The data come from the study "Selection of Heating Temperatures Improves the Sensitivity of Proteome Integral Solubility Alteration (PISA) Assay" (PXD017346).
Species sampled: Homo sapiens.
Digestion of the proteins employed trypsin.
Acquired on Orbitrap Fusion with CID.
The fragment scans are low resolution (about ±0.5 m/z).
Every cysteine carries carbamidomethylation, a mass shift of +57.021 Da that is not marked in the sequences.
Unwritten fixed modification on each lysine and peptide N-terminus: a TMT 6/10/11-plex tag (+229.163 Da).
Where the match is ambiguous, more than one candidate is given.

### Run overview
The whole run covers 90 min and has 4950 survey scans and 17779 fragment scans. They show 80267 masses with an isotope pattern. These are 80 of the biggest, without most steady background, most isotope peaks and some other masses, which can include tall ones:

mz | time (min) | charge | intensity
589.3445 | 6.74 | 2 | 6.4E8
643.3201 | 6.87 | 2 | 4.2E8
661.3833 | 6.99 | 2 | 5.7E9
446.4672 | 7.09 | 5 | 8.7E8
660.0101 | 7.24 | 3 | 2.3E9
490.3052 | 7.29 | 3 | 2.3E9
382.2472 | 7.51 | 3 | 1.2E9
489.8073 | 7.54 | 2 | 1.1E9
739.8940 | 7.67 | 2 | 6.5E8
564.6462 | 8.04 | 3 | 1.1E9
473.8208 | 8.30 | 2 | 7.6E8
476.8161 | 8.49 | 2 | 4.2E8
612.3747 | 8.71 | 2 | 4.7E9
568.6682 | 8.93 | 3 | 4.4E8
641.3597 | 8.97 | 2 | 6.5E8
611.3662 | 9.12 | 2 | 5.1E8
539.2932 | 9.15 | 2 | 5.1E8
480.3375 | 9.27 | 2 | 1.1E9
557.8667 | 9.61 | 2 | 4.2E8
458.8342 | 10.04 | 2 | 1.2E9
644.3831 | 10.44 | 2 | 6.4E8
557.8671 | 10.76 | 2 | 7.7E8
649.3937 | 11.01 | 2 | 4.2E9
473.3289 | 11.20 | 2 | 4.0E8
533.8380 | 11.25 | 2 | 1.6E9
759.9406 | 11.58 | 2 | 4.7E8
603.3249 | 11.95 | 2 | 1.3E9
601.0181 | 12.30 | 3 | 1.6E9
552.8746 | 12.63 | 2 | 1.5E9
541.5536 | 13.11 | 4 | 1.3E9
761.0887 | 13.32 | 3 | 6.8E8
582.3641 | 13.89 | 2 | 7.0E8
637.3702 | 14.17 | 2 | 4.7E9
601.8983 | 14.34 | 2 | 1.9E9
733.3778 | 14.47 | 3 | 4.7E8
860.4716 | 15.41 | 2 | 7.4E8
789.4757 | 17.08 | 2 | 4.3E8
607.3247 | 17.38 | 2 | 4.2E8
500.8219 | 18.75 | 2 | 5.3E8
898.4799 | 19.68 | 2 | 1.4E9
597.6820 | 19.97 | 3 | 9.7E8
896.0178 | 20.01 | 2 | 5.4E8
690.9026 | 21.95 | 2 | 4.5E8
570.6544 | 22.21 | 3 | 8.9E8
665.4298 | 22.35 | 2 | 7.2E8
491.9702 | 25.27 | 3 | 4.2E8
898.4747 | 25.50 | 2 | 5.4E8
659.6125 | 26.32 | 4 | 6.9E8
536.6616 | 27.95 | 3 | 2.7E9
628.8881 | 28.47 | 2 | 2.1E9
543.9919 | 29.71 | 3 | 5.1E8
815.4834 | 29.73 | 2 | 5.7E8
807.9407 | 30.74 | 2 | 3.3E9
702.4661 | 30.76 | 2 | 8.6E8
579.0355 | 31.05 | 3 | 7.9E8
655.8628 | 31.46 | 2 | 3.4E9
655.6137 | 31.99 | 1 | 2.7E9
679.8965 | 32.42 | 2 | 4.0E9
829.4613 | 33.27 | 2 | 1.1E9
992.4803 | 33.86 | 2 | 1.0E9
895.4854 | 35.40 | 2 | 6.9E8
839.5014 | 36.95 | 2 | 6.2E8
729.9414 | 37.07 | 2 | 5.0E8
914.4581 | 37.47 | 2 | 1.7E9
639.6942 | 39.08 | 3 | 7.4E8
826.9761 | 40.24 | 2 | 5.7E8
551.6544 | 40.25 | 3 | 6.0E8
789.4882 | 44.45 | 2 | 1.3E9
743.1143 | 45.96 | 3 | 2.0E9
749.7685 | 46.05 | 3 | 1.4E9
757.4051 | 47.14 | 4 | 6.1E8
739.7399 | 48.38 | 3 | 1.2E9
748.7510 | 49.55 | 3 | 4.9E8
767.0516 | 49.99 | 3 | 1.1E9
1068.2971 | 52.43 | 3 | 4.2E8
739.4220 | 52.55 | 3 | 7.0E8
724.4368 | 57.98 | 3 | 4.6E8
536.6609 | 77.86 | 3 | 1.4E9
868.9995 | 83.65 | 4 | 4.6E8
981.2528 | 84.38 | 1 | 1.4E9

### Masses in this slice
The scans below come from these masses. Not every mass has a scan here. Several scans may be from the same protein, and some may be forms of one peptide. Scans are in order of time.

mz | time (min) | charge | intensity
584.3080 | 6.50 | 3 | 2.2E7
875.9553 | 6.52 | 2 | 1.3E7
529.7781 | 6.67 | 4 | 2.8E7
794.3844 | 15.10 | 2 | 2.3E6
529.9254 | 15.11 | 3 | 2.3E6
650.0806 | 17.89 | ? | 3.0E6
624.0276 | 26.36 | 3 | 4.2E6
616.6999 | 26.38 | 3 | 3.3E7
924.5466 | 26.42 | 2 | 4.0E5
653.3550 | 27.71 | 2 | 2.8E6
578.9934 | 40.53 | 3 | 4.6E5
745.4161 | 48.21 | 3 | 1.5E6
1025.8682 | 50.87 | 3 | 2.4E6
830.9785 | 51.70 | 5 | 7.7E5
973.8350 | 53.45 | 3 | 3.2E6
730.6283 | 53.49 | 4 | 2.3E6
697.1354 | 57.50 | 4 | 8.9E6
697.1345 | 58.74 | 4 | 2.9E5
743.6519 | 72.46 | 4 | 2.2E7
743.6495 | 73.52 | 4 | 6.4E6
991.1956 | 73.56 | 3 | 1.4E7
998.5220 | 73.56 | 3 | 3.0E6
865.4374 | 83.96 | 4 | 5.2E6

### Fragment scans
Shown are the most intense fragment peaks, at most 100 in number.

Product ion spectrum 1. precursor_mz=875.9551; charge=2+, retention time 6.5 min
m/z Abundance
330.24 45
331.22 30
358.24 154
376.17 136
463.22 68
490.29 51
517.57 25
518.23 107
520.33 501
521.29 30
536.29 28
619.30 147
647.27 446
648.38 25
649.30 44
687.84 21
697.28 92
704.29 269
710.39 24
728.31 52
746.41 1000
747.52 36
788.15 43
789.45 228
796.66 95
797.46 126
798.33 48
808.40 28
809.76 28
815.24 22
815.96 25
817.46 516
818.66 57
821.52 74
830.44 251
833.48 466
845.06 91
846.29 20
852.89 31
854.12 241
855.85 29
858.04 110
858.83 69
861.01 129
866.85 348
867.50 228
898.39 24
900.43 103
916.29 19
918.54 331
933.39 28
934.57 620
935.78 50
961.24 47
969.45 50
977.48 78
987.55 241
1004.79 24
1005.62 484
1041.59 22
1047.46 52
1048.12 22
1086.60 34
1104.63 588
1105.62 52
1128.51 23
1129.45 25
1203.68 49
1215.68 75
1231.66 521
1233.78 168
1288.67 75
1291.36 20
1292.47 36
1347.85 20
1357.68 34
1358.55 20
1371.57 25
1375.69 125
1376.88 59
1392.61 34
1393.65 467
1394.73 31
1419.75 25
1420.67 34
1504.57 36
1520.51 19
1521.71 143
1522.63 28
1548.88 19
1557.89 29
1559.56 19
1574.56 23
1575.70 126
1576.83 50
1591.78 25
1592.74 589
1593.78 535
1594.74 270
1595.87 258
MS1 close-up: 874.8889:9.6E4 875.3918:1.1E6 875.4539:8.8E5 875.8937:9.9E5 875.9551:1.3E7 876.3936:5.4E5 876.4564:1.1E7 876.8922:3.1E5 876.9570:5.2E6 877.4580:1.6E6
Explained peaks: y1 (376.17) | y2 (463.22) | y3 (520.33) | y4 (649.30) | y5 (746.41) | y6 (833.48) | y7 (934.57) | y9 (1104.63) | y10 (1233.78) | y11 (1393.65) | y11++ (697.28) | b1 (358.24) | b2 (518.23) | b3 (647.27) | b4 (704.29) | b5 (817.46) | b6 (918.54) | b7 (1005.62) | b9 (1231.66) | b10 (1288.67) | b11 (1375.69) | y9-H2O (1086.60) | y10-H2O (1215.68) | b6-H2O (900.43) | b7-H2O (987.55) | b11-H2O (1357.68) | a1 (330.24) | a2 (490.29) | a3 (619.30) | a5 (789.45) | a7 (977.48) | parent-H2O++ (866.85) | y3 isotope (521.29) | b3 isotope (648.38) | y5 isotope (747.52) | b5 isotope (818.66) | y9 isotope (1105.62) | b11 isotope (1376.88) | y11 isotope (1394.73)
Best hit: QCEGITSPEGSK, probability 99%

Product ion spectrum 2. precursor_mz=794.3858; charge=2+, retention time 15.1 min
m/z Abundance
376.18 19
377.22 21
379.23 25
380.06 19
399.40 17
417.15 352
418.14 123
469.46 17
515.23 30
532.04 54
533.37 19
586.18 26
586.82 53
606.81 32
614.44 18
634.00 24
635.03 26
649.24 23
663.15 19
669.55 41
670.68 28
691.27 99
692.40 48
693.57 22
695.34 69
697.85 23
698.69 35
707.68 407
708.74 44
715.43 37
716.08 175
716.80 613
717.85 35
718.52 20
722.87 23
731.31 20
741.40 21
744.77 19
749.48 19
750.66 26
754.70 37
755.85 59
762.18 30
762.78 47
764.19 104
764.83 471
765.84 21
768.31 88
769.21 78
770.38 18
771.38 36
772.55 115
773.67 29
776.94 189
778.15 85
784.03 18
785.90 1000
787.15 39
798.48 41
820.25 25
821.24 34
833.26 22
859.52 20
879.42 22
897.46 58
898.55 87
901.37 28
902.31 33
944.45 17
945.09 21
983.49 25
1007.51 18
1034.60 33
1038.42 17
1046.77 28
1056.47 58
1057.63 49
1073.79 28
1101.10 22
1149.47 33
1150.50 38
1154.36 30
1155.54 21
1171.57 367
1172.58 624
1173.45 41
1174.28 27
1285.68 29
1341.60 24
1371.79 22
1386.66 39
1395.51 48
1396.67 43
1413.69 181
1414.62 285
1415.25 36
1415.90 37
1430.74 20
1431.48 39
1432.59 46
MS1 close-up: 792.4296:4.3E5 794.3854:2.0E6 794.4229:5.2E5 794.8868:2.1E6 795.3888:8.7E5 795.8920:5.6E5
Explained peaks: y3 (417.15) | y6 (768.31) | y7 (897.46) | b1 (377.22) | b3 (691.27) | b4 (820.25) | b6 (1056.47) | b7 (1171.57) | b9 (1413.69) | b9++ (707.68) | y4-NH3 (515.23) | y7-H2O (879.42) | b5-H2O (901.37) | b6-H2O (1038.42) | b9-H2O (1395.51) | y3 isotope (418.14) | b3 isotope (692.40) | b6 isotope (1057.63) | b9-H2O isotope (1396.67)
Best hit: FYEEVHDLER plus a sodium ion in place of a proton (+21.982 Da), site not determined, probability 90%

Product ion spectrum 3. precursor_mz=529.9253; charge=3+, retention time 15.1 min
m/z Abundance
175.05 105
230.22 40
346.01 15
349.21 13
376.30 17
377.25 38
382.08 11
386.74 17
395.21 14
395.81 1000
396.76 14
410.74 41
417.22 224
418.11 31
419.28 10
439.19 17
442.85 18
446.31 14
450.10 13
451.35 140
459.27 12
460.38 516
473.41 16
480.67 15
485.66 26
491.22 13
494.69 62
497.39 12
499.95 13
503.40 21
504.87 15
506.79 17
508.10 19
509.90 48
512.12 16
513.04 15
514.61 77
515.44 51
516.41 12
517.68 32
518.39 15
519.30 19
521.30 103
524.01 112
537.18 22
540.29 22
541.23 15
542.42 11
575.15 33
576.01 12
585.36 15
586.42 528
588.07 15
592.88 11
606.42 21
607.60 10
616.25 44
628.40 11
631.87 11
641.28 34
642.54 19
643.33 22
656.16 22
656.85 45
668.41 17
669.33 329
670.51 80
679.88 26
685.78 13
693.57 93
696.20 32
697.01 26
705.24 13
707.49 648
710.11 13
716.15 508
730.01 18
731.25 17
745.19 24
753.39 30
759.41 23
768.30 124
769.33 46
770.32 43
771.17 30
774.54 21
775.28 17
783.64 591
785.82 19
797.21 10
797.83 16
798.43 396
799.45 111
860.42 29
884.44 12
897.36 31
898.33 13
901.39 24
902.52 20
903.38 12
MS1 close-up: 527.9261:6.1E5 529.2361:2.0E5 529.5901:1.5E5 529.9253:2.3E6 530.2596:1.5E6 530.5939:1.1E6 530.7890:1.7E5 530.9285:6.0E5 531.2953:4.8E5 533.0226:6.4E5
The same neutral mass as scan 2, at another charge and at about the same time. A modification may sit on another residue here, which would move the fragments between the two sites. Recurring here: that scan's b1, b9++ and y3.
Explained peaks: y1 (175.05) | y3 (417.22) | y6++ (395.81) | y7++ (460.38) | y9++ (606.42) | b1 (377.25) | b2 (540.29) | b3 (669.33) | b4 (798.43) | b5 (897.36) | b7++ (586.42) | b9++ (707.49) | y4-NH3 (537.18) | y7-H2O++ (451.35) | a3 (641.28) | parent-H2O+++ (524.01) | y3 isotope (418.11) | b3 isotope (670.51) | b4 isotope (799.45) | b5 isotope (898.33)
Best hit: FYEEVHDLER with a sodium ion in place of a proton (+21.982 Da); the site is not settled, probability 90%

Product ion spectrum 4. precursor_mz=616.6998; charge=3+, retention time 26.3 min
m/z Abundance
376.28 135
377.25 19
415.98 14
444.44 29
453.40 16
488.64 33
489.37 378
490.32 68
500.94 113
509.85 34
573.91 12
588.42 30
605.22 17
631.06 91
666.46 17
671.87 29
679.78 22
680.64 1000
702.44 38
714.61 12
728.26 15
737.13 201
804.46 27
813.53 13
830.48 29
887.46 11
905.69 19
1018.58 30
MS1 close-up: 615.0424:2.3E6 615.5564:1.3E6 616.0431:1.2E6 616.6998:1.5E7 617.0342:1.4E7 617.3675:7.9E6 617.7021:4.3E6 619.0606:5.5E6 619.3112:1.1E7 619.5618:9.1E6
Explained peaks: y1 (376.28) | y2 (489.37) | y3 (588.42) | y4 (702.44) | y5 (830.48) | b6 (804.46) | b8 (1018.58) | b8++ (509.85) | b10++ (631.06) | b11++ (680.64) | b12++ (737.13) | b7-H2O++ (444.44) | b8-H2O++ (500.94) | y1 isotope (377.25) | y2 isotope (490.32)
Best hit: TSSAEVTIQNVIK, probability 99%

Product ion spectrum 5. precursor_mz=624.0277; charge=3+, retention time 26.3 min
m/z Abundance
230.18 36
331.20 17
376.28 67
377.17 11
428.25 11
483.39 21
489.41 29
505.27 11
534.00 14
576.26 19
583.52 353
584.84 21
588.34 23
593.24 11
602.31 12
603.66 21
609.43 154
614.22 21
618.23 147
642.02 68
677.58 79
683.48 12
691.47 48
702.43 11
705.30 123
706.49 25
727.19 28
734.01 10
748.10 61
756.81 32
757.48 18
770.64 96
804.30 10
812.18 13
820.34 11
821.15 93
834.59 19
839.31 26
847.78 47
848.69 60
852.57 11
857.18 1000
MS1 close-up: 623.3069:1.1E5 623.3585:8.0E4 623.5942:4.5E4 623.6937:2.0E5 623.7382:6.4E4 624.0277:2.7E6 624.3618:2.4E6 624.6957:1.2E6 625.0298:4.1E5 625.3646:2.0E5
Explained peaks: no assignments
Best hit: no confident match

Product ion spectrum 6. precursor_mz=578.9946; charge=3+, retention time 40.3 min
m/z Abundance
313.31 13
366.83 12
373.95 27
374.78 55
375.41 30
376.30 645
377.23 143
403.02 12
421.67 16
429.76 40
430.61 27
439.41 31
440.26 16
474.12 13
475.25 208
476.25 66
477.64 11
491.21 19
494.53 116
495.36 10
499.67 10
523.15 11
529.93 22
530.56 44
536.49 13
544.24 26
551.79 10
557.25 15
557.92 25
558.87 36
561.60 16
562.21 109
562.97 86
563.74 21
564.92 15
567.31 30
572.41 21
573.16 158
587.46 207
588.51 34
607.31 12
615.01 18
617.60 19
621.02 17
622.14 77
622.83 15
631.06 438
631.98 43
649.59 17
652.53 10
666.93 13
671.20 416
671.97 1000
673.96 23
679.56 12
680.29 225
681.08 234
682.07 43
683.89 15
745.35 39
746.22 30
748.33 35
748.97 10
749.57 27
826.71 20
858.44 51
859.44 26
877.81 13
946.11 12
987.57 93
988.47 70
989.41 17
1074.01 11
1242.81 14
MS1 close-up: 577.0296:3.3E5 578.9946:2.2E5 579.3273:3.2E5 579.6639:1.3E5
Explained peaks: y1 (376.30) | y2 (475.25) | y3 (562.21) | y4 (748.33) | y4++ (374.78) | y5++ (439.41) | b5 (745.35) | b6 (858.44) | b6++ (429.76) | b7 (987.57) | b7++ (494.53) | b8++ (587.46) | b9++ (631.06) | b10++ (680.29) | y3-H2O (544.24) | b10-H2O++ (671.20) | parent-H2O+++ (573.16) | y1 isotope (377.23) | y2 isotope (476.25) | b7 isotope (988.47)
Best hit: SLEN[Deamidated]AIEWSVK, probability 95%

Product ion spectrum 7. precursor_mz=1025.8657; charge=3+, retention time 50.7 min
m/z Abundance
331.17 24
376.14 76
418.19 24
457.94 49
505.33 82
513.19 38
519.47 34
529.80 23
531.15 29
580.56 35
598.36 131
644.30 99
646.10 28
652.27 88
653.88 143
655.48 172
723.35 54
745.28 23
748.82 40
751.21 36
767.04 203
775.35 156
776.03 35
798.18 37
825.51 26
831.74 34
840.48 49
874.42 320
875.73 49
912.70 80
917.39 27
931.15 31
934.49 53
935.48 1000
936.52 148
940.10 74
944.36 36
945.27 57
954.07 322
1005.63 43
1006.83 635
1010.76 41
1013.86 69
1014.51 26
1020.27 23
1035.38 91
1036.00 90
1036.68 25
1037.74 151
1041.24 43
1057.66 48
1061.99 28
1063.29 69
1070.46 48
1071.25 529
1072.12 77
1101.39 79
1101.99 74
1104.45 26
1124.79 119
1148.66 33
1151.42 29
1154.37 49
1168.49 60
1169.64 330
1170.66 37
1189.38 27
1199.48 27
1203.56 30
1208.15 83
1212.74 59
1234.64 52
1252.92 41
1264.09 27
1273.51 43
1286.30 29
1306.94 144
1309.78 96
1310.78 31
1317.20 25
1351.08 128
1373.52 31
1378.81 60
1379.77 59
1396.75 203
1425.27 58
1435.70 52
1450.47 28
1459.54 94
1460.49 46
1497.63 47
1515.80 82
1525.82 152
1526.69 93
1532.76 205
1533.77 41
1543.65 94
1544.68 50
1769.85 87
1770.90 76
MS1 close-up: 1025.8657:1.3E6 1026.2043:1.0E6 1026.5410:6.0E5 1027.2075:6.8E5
Explained peaks: y2 (505.33) | y3 (652.27) | y6 (935.48) | y7 (1006.83) | y8 (1169.64) | y9 (1306.94) | y9++ (653.88) | y10 (1435.70) | y11 (1532.76) | y11++ (767.04) | y12++ (840.48) | y14++ (912.70) | b1 (331.17) | b2 (418.19) | b4 (644.30) | b5 (775.35) | b6 (874.42) | b7 (1037.74) | b8 (1124.79) | b10 (1309.78) | b10++ (655.48) | b11 (1396.75) | b12 (1543.65) | b14 (1769.85) | b15++ (954.07) | b16++ (1035.38) | b17++ (1071.25) | b20++ (1212.74) | b21++ (1286.30) | b22++ (1351.08) | b9-H2O (1234.64) | b12-H2O (1525.82) | y11-NH3 or a12 (1515.80) | y6 isotope (936.52) | y8 isotope (1170.66) | b10 isotope (1310.78) | b12-H2O isotope (1526.69) | y11 isotope (1533.77) | b12 isotope (1544.68) | b14 isotope (1770.90)
Best hit: TSLLMVYSQGSFPEHYAPSVFEK, probability 99%

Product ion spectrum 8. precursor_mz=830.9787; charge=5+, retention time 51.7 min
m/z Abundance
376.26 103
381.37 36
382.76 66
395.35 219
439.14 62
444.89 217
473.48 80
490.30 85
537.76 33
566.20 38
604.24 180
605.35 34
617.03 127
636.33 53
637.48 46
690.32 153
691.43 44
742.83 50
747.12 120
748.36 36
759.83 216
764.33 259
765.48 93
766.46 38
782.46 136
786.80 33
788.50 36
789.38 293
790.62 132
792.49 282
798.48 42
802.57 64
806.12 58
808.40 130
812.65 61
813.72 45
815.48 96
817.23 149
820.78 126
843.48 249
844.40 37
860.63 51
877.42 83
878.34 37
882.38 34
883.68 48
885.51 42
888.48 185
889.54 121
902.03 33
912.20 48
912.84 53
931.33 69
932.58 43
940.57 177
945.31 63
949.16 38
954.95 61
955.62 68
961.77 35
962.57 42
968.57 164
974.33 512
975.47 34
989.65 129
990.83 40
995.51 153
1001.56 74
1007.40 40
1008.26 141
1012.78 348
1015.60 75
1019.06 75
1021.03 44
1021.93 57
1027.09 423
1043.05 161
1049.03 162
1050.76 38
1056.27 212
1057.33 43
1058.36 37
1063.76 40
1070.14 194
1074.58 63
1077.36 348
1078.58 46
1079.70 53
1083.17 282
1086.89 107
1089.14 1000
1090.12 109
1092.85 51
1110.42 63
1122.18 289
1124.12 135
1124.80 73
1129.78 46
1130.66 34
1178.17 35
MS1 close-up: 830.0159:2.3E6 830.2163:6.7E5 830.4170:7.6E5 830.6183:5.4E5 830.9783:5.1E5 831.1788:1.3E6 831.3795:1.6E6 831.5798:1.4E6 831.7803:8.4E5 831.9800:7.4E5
Explained peaks: y1 (376.26) | y2 (490.30) | y3 (604.24) | y4 (764.33) | y5 (877.42) | b4 (690.32) | b5 (789.38) | b6 (888.48) | b8 (1074.58) | b17-H2O++ (989.65) | y3 isotope (605.35) | b4 isotope (691.43) | y4 isotope (765.48) | y5 isotope (878.34) | b6 isotope (889.54)
Best hit: CGENVVGEGTGCTAMDQVFHVDCFTCIICNNK, probability 99%

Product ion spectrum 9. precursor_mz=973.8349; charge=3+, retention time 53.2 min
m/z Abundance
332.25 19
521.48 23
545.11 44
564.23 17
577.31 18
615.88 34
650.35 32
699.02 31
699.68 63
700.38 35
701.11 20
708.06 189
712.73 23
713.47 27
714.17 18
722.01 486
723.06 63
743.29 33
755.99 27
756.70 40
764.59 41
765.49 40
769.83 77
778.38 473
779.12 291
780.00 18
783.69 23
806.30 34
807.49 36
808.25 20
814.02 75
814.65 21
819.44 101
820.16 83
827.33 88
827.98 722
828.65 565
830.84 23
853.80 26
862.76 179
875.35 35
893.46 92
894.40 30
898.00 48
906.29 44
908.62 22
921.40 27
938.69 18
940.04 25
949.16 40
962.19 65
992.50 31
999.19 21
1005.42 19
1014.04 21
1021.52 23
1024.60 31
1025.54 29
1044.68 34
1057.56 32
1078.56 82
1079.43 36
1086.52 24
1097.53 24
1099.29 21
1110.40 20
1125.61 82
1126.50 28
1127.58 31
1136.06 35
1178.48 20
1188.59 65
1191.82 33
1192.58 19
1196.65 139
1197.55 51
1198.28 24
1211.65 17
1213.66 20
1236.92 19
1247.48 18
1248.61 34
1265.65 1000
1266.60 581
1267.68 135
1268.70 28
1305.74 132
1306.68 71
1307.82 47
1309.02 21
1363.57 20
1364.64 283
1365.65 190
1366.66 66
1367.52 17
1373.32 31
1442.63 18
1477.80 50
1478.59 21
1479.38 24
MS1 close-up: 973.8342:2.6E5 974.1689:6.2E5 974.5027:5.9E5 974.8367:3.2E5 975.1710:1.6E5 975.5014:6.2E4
Explained peaks: y5 (650.35) | y8 (893.46) | y9 (1024.60) | y10 (1125.61) | y11 (1196.65) | y12 (1265.65) | y13 (1364.64) | y14 (1477.80) | b8 (1078.56) | b9 (1191.82) | b10 (1305.74) | b11++ (722.01) | b12++ (778.38) | b13++ (827.98) | b14++ (862.76) | b15++ (898.00) | b17++ (1014.04) | b18++ (1057.56) | b24++ (1373.32) | b13-NH3++ or b13-H2O++ (819.44) | y8 isotope (894.40) | b8 isotope (1079.43) | y10 isotope (1126.50) | y11 isotope (1197.55) | y12 isotope (1266.60) | b10 isotope (1306.68) | y13 isotope (1365.65)
Best hit: LTTPTYGDLNHLVS[Dehydrated]ATMSGVTTCLR, probability 90%

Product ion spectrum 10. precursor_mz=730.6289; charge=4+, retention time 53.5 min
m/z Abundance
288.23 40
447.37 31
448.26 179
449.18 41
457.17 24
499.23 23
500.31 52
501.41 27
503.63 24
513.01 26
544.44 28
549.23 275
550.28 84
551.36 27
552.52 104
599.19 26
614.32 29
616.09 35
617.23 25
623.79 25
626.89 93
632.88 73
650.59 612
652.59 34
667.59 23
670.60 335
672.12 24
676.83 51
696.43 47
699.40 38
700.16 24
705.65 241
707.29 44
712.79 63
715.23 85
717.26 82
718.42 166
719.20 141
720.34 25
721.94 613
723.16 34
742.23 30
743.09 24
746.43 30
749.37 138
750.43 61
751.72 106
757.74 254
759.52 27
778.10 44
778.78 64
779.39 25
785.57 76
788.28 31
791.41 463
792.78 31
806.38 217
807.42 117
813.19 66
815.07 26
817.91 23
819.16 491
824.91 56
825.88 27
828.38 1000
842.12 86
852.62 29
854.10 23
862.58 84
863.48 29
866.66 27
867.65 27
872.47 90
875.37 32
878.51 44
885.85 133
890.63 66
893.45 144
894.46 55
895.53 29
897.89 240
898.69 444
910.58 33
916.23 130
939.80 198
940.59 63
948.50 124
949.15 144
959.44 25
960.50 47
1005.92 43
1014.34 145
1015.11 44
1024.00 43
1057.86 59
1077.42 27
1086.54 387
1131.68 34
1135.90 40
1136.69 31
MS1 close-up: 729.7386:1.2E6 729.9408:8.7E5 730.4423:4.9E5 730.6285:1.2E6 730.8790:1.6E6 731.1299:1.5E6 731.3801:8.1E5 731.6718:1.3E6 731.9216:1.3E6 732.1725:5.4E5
Explained peaks: y2 (288.23) | y3 (448.26) | y4 (549.23) | y6 (749.37) | y7 (806.38) | y8 (893.45) | b11++ (721.94) | b13++ (828.38) | b14++ (862.58) | b15++ (897.89) | b16++ (948.50) | b17++ (1014.34) | b19++ (1086.54) | b13-H2O++ (819.16) | y3 isotope (449.18) | y4 isotope (550.28) | y6 isotope (750.43) | y7 isotope (807.42) | y8 isotope (894.46)
Best hit: LTTPTYGDLNHLVS[Dehydrated]ATMSGVTTCLR, probability 30% / LTTPT[Dehydrated]YGDLNHLVSATMSGVTTCLR, probability 15% / LT[Dehydrated]TPTYGDLNHLVSATMSGVTTCLR, probability 15% / LTT[Dehydrated]PTYGDLNHLVSATMSGVTTCLR, probability 15% / none of these, probability 25%
Positional isomers that this scan does not fully resolve.

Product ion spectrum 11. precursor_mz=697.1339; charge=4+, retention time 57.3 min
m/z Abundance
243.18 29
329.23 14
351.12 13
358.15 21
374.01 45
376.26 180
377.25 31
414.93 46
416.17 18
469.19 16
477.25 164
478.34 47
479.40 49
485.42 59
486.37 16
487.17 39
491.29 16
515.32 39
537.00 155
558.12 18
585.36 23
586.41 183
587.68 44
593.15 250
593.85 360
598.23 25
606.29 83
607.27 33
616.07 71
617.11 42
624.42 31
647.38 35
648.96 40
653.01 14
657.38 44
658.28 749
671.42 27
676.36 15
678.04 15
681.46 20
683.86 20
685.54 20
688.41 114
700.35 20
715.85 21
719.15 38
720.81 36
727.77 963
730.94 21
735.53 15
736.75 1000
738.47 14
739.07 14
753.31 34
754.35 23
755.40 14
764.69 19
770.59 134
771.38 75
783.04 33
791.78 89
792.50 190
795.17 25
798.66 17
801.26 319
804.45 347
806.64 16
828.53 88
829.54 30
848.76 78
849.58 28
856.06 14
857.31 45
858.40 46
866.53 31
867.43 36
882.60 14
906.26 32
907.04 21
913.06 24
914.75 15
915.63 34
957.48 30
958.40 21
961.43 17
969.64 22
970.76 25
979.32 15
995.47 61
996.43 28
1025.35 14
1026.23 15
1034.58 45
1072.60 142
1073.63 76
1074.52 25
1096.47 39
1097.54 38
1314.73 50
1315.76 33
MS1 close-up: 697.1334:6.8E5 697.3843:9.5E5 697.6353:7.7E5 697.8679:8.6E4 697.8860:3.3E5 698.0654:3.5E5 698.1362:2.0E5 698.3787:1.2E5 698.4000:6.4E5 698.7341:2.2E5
Explained peaks: y1 (376.26) | y6 (957.48) | y7 (1314.73) | y7++ (658.28) | b12++ (736.75) | b18+++ (804.45) | b12-H2O++ or b12-NH3++ (727.77) | y5 or y10++ (828.53) | y1 isotope (377.25) | y6 isotope (958.40) | y7 isotope (1315.76)
Best hit: ANPPITHLGDEPKEFSM[Oxidation]AK, probability 90%

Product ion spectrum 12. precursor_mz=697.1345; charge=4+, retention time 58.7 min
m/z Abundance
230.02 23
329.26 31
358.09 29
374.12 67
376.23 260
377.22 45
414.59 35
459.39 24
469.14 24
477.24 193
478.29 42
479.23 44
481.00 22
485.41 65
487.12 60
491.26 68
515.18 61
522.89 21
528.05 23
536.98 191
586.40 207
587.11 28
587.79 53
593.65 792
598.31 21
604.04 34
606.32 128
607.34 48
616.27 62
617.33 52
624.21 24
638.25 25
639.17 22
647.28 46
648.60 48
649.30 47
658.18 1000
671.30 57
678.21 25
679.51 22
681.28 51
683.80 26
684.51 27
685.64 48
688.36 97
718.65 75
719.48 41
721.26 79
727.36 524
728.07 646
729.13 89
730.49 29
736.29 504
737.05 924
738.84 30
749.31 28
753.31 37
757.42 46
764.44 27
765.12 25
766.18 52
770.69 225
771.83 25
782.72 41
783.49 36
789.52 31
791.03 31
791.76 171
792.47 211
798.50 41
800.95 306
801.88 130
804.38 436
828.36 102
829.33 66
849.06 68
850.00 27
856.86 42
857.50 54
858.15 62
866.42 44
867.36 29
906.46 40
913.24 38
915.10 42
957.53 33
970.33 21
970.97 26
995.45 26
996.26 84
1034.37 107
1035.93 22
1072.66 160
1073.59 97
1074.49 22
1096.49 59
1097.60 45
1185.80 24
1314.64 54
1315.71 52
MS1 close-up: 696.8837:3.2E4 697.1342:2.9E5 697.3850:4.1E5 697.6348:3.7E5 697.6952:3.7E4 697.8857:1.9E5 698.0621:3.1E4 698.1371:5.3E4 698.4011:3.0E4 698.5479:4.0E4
Same precursor as scan 11. Recurring here: scan 11's b12++, b18+++, y1, y6, y7 and y7++.
Explained peaks: y1 (376.23) | y4 (681.28) | y6 (957.53) | y7 (1314.64) | y7++ (658.18) | y9++ (770.69) | b11++ (688.36) | b12++ (736.29) | b18+++ (804.38) | b12-H2O++ (727.36) | y5 or y10++ (828.36) | y1 isotope (377.22) | y7 isotope (1315.71)
Best hit: ANPPITHLGDEPKEFSM[Oxidation]AK, probability 98%

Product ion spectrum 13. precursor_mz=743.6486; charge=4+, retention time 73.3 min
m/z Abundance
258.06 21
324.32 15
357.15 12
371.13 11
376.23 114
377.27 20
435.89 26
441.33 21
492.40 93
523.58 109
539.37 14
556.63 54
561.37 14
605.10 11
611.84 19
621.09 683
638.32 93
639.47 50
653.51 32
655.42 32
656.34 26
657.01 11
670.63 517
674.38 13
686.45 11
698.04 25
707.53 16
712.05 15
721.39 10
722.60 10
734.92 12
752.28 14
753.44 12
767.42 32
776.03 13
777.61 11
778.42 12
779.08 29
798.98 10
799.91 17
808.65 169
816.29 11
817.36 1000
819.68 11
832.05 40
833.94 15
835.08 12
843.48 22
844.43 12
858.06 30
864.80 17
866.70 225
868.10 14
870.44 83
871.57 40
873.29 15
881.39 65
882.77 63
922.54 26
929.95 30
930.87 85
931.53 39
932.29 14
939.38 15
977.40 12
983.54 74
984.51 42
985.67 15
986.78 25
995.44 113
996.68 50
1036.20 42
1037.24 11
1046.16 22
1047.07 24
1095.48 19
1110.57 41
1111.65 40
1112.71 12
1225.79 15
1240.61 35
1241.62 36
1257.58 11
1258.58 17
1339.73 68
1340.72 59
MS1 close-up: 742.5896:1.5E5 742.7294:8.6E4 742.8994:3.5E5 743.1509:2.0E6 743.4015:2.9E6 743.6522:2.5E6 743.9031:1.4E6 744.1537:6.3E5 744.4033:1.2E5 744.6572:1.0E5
Explained peaks: y1 (376.23) | y2 (523.58) | y3 (638.32) | y4 (767.42) | y5 (881.39) | y5++ (441.33) | y9++ (655.42) | y12++ (817.36) | y13++ (866.70) | y14++ (930.87) | y15++ (995.44) | b5 (870.44) | b6 (983.54) | b6++ (492.40) | b8 (1240.61) | b8++ (621.09) | b9 (1339.73) | b9++ (670.63) | b12++ (832.05) | b13++ (882.77) | b16++ (1046.16) | y1 isotope (377.27) | y3 isotope (639.47) | b5 isotope (871.57) | b6 isotope (984.51) | b9 isotope (1340.72)
Best hit: TNFDYLQEVPILTLDVNEDFK, probability 99%

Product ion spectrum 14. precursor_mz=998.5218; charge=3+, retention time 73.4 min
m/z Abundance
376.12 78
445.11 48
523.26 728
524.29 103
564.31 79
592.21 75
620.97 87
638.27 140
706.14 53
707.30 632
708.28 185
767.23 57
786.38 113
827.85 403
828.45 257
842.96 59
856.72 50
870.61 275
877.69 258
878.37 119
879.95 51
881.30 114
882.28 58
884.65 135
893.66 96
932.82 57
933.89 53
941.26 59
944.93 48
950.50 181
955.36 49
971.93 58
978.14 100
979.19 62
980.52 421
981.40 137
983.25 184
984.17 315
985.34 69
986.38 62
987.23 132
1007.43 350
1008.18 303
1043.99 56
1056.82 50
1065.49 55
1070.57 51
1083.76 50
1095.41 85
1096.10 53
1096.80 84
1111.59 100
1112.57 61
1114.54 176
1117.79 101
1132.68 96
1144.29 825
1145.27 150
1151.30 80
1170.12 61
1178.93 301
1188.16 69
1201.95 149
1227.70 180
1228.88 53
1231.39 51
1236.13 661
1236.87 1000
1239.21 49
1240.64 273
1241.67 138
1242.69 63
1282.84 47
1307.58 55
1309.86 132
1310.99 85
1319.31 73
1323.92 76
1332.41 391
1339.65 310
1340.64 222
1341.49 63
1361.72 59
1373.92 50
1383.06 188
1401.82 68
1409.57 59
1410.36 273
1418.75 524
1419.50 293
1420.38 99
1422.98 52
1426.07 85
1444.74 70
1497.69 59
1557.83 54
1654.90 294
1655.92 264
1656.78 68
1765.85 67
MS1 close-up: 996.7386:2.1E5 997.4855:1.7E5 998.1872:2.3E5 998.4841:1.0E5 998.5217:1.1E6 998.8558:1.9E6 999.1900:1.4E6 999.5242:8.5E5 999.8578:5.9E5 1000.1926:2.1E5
Relative to scan 13, the neutral mass is about 21.98 Da heavier. Recurring here: scan 13's b8, b8++, b9, y2 and y3. Shifted by that mass, divided by the ion's charge: that scan's y12++ to 827.85, y13++ to 877.69.
Explained peaks: y2 (523.26) | y3 (638.27) | y6 (980.52) | y10 (1444.74) | y11 (1557.83) | y12 (1654.90) | y12++ (827.85) | y13++ (877.69) | y17++ (1144.29) | y18++ (1201.95) | y20++ (1332.41) | b2 (445.11) | b3 (592.21) | b4 (707.30) | b7 (1111.59) | b8 (1240.64) | b8++ (620.97) | b9 (1339.65) | b15++ (1007.43) | b17++ (1114.54) | b18++ (1178.93) | b19++ (1236.13) | b20++ (1309.86) | b10-H2O (1418.75) | a3 (564.31) | y2 isotope (524.29) | b4 isotope (708.28) | y6 isotope (981.40) | b7 isotope (1112.57) | b8 isotope (1241.67) | b9 isotope (1340.64) | y12 isotope (1655.92)
Best hit: TNFDYLQEVPILTLDVNEDFK plus a sodium ion in place of a proton (+21.982 Da), site not determined, probability 90%

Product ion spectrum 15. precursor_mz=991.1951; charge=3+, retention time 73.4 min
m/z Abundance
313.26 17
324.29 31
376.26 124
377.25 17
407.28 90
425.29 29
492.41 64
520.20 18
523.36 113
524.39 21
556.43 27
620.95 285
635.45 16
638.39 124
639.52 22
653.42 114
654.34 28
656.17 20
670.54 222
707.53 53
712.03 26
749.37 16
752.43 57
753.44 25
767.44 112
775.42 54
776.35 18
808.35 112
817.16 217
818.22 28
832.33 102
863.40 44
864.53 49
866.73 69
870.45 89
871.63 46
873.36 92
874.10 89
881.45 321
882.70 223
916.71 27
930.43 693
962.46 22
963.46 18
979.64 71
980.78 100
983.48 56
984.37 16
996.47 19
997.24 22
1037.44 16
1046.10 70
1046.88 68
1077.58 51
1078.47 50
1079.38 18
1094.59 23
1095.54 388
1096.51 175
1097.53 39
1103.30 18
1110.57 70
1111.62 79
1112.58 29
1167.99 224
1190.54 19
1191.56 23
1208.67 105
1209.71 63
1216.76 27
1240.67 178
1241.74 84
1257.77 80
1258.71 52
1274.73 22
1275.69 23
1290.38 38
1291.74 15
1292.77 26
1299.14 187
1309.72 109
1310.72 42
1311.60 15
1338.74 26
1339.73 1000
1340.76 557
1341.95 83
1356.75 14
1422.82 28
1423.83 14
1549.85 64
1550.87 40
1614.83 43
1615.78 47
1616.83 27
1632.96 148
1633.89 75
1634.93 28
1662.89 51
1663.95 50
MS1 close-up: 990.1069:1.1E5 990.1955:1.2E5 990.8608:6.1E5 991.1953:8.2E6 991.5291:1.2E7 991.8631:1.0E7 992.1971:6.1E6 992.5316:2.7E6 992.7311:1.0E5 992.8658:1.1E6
The same neutral mass as scan 13, at another charge and at about the same time. The peaks in common include that scan's b16++, y1, y2, y3, y4, y5, y12++ and y13++.
Explained peaks: y1 (376.26) | y2 (523.36) | y3 (638.39) | y4 (767.44) | y5 (881.45) | y7 (1095.54) | y8 (1208.67) | y9 (1309.72) | y10 (1422.82) | y10++ (712.03) | y12 (1632.96) | y12++ (817.16) | y13++ (866.73) | b4 (707.53) | b5 (870.45) | b6 (983.48) | b7 (1111.62) | b8 (1240.67) | b8++ (620.95) | b9 (1339.73) | b9++ (670.54) | b11 (1549.85) | b11++ (775.42) | b12 (1662.89) | b12++ (832.33) | b13++ (882.70) | b16++ (1046.10) | b18++ (1167.99) | b20++ (1299.14) | y5-H2O (863.40) | y5-NH3 (864.53) | y6-H2O (962.46) | y7-H2O (1077.58) | y9-NH3 (1292.77) | y1 isotope (377.25) | y2 isotope (524.39) | y3 isotope (639.52) | b5 isotope (871.63) | b6 isotope (984.37) | y7 isotope (1096.51) | b7 isotope (1112.58) | y8 isotope (1209.71) | b8 isotope (1241.74) | y9 isotope (1310.72) | b9 isotope (1340.76) | y10 isotope (1423.83) | b11 isotope (1550.87) | y12 isotope (1633.89) | b12 isotope (1663.95)
Best hit: TNFDYLQEVPILTLDVNEDFK, probability 99%

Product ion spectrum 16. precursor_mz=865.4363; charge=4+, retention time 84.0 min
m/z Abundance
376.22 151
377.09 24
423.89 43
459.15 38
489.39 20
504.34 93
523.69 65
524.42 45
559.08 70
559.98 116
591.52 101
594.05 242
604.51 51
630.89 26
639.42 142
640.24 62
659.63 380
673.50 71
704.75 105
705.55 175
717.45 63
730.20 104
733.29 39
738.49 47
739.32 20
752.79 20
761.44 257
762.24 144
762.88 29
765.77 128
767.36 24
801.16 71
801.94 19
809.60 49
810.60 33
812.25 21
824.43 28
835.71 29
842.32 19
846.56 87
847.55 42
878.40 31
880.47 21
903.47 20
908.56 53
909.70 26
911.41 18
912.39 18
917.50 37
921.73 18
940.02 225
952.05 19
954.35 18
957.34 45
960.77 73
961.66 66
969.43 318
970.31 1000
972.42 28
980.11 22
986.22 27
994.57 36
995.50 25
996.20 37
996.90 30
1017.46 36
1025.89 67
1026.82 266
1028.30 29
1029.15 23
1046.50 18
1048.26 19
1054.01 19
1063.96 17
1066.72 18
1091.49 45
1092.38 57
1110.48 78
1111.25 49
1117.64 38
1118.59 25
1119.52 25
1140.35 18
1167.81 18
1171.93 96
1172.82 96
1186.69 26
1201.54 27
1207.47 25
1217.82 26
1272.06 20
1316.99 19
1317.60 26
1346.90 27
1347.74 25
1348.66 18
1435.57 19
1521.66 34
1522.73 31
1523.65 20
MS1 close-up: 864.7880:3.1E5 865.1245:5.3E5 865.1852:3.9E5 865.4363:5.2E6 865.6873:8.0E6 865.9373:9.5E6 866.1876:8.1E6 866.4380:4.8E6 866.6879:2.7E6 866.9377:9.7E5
Explained peaks: y1 (376.22) | y2 (504.34) | y3 (591.52) | y4 (738.49) | y5 (809.60) | y15++ (969.43) | y18++ (1171.93) | b5 (733.29) | b6 (846.56) | b7 (917.50) | b10++ (639.42) | b11++ (704.75) | b12 (1521.66) | b12++ (761.44) | y1 isotope (377.09) | y4 isotope (739.32) | b6 isotope (847.55) | b12 isotope (1522.73)
Best hit: EAMTAIAEACMLPWTAEQVVSMAFSQK, probability 99%

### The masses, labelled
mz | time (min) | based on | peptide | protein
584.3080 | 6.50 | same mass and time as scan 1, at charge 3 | QCEGITSPEGSK | PPME1
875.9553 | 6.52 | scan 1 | QCEGITSPEGSK | PPME1
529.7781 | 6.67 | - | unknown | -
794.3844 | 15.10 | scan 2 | FYEEVHDLER, carrying a sodium ion in place of a proton (+21.982 Da) at an undetermined site | NAP1L1 (or a close relative)
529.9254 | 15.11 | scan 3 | FYEEVHDLER with a sodium ion in place of a proton (+21.982 Da) (unlocalised) | NAP1L1 (or a close relative)
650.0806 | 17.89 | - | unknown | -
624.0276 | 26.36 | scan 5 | unknown | -
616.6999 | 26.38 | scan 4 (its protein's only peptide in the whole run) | TSSAEVTIQNVIK | ADGRE5 (rests on one peptide)
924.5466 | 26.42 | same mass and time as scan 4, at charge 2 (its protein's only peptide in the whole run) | TSSAEVTIQNVIK | ADGRE5 (rests on one peptide)
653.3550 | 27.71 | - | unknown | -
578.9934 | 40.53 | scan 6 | SLEN[Deamidated]AIEWSVK | PPME1
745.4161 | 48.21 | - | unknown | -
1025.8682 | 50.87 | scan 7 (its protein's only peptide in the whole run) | TSLLMVYSQGSFPEHYAPSVFEK | RHOF (rests on one peptide)
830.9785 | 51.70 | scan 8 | CGENVVGEGTGCTAMDQVFHVDCFTCIICNNK | LPP
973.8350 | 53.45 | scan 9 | LTTPTYGDLNHLVS[Dehydrated]ATMSGVTTCLR | TUBB4A (or a close relative)
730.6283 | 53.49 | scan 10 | LTTPTYGDLNHLVS[Dehydrated]ATMSGVTTCLR (only a guess) | TUBB4A (or a close relative), if the peptide is right
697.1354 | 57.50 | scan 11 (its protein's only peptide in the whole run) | ANPPITHLGDEPKEFSM[Oxidation]AK | SVIL (rests on one peptide)
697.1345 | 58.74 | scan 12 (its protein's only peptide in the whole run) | ANPPITHLGDEPKEFSM[Oxidation]AK | SVIL (rests on one peptide)
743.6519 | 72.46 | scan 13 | TNFDYLQEVPILTLDVNEDFK | DCK
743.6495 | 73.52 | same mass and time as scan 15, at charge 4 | TNFDYLQEVPILTLDVNEDFK | DCK
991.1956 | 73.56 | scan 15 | TNFDYLQEVPILTLDVNEDFK | DCK
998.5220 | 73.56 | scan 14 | TNFDYLQEVPILTLDVNEDFK and a sodium ion in place of a proton (+21.982 Da), position not fixed by the fragments | DCK
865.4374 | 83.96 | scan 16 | EAMTAIAEACMLPWTAEQVVSMAFSQK | CKAP5

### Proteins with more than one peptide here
- Scans 1 and 6: 2 peptides of Protein phosphatase methylesterase 1 (PPME1, Q9Y570). These scans cover residues 207-217 and 237-248 of its 386 residues.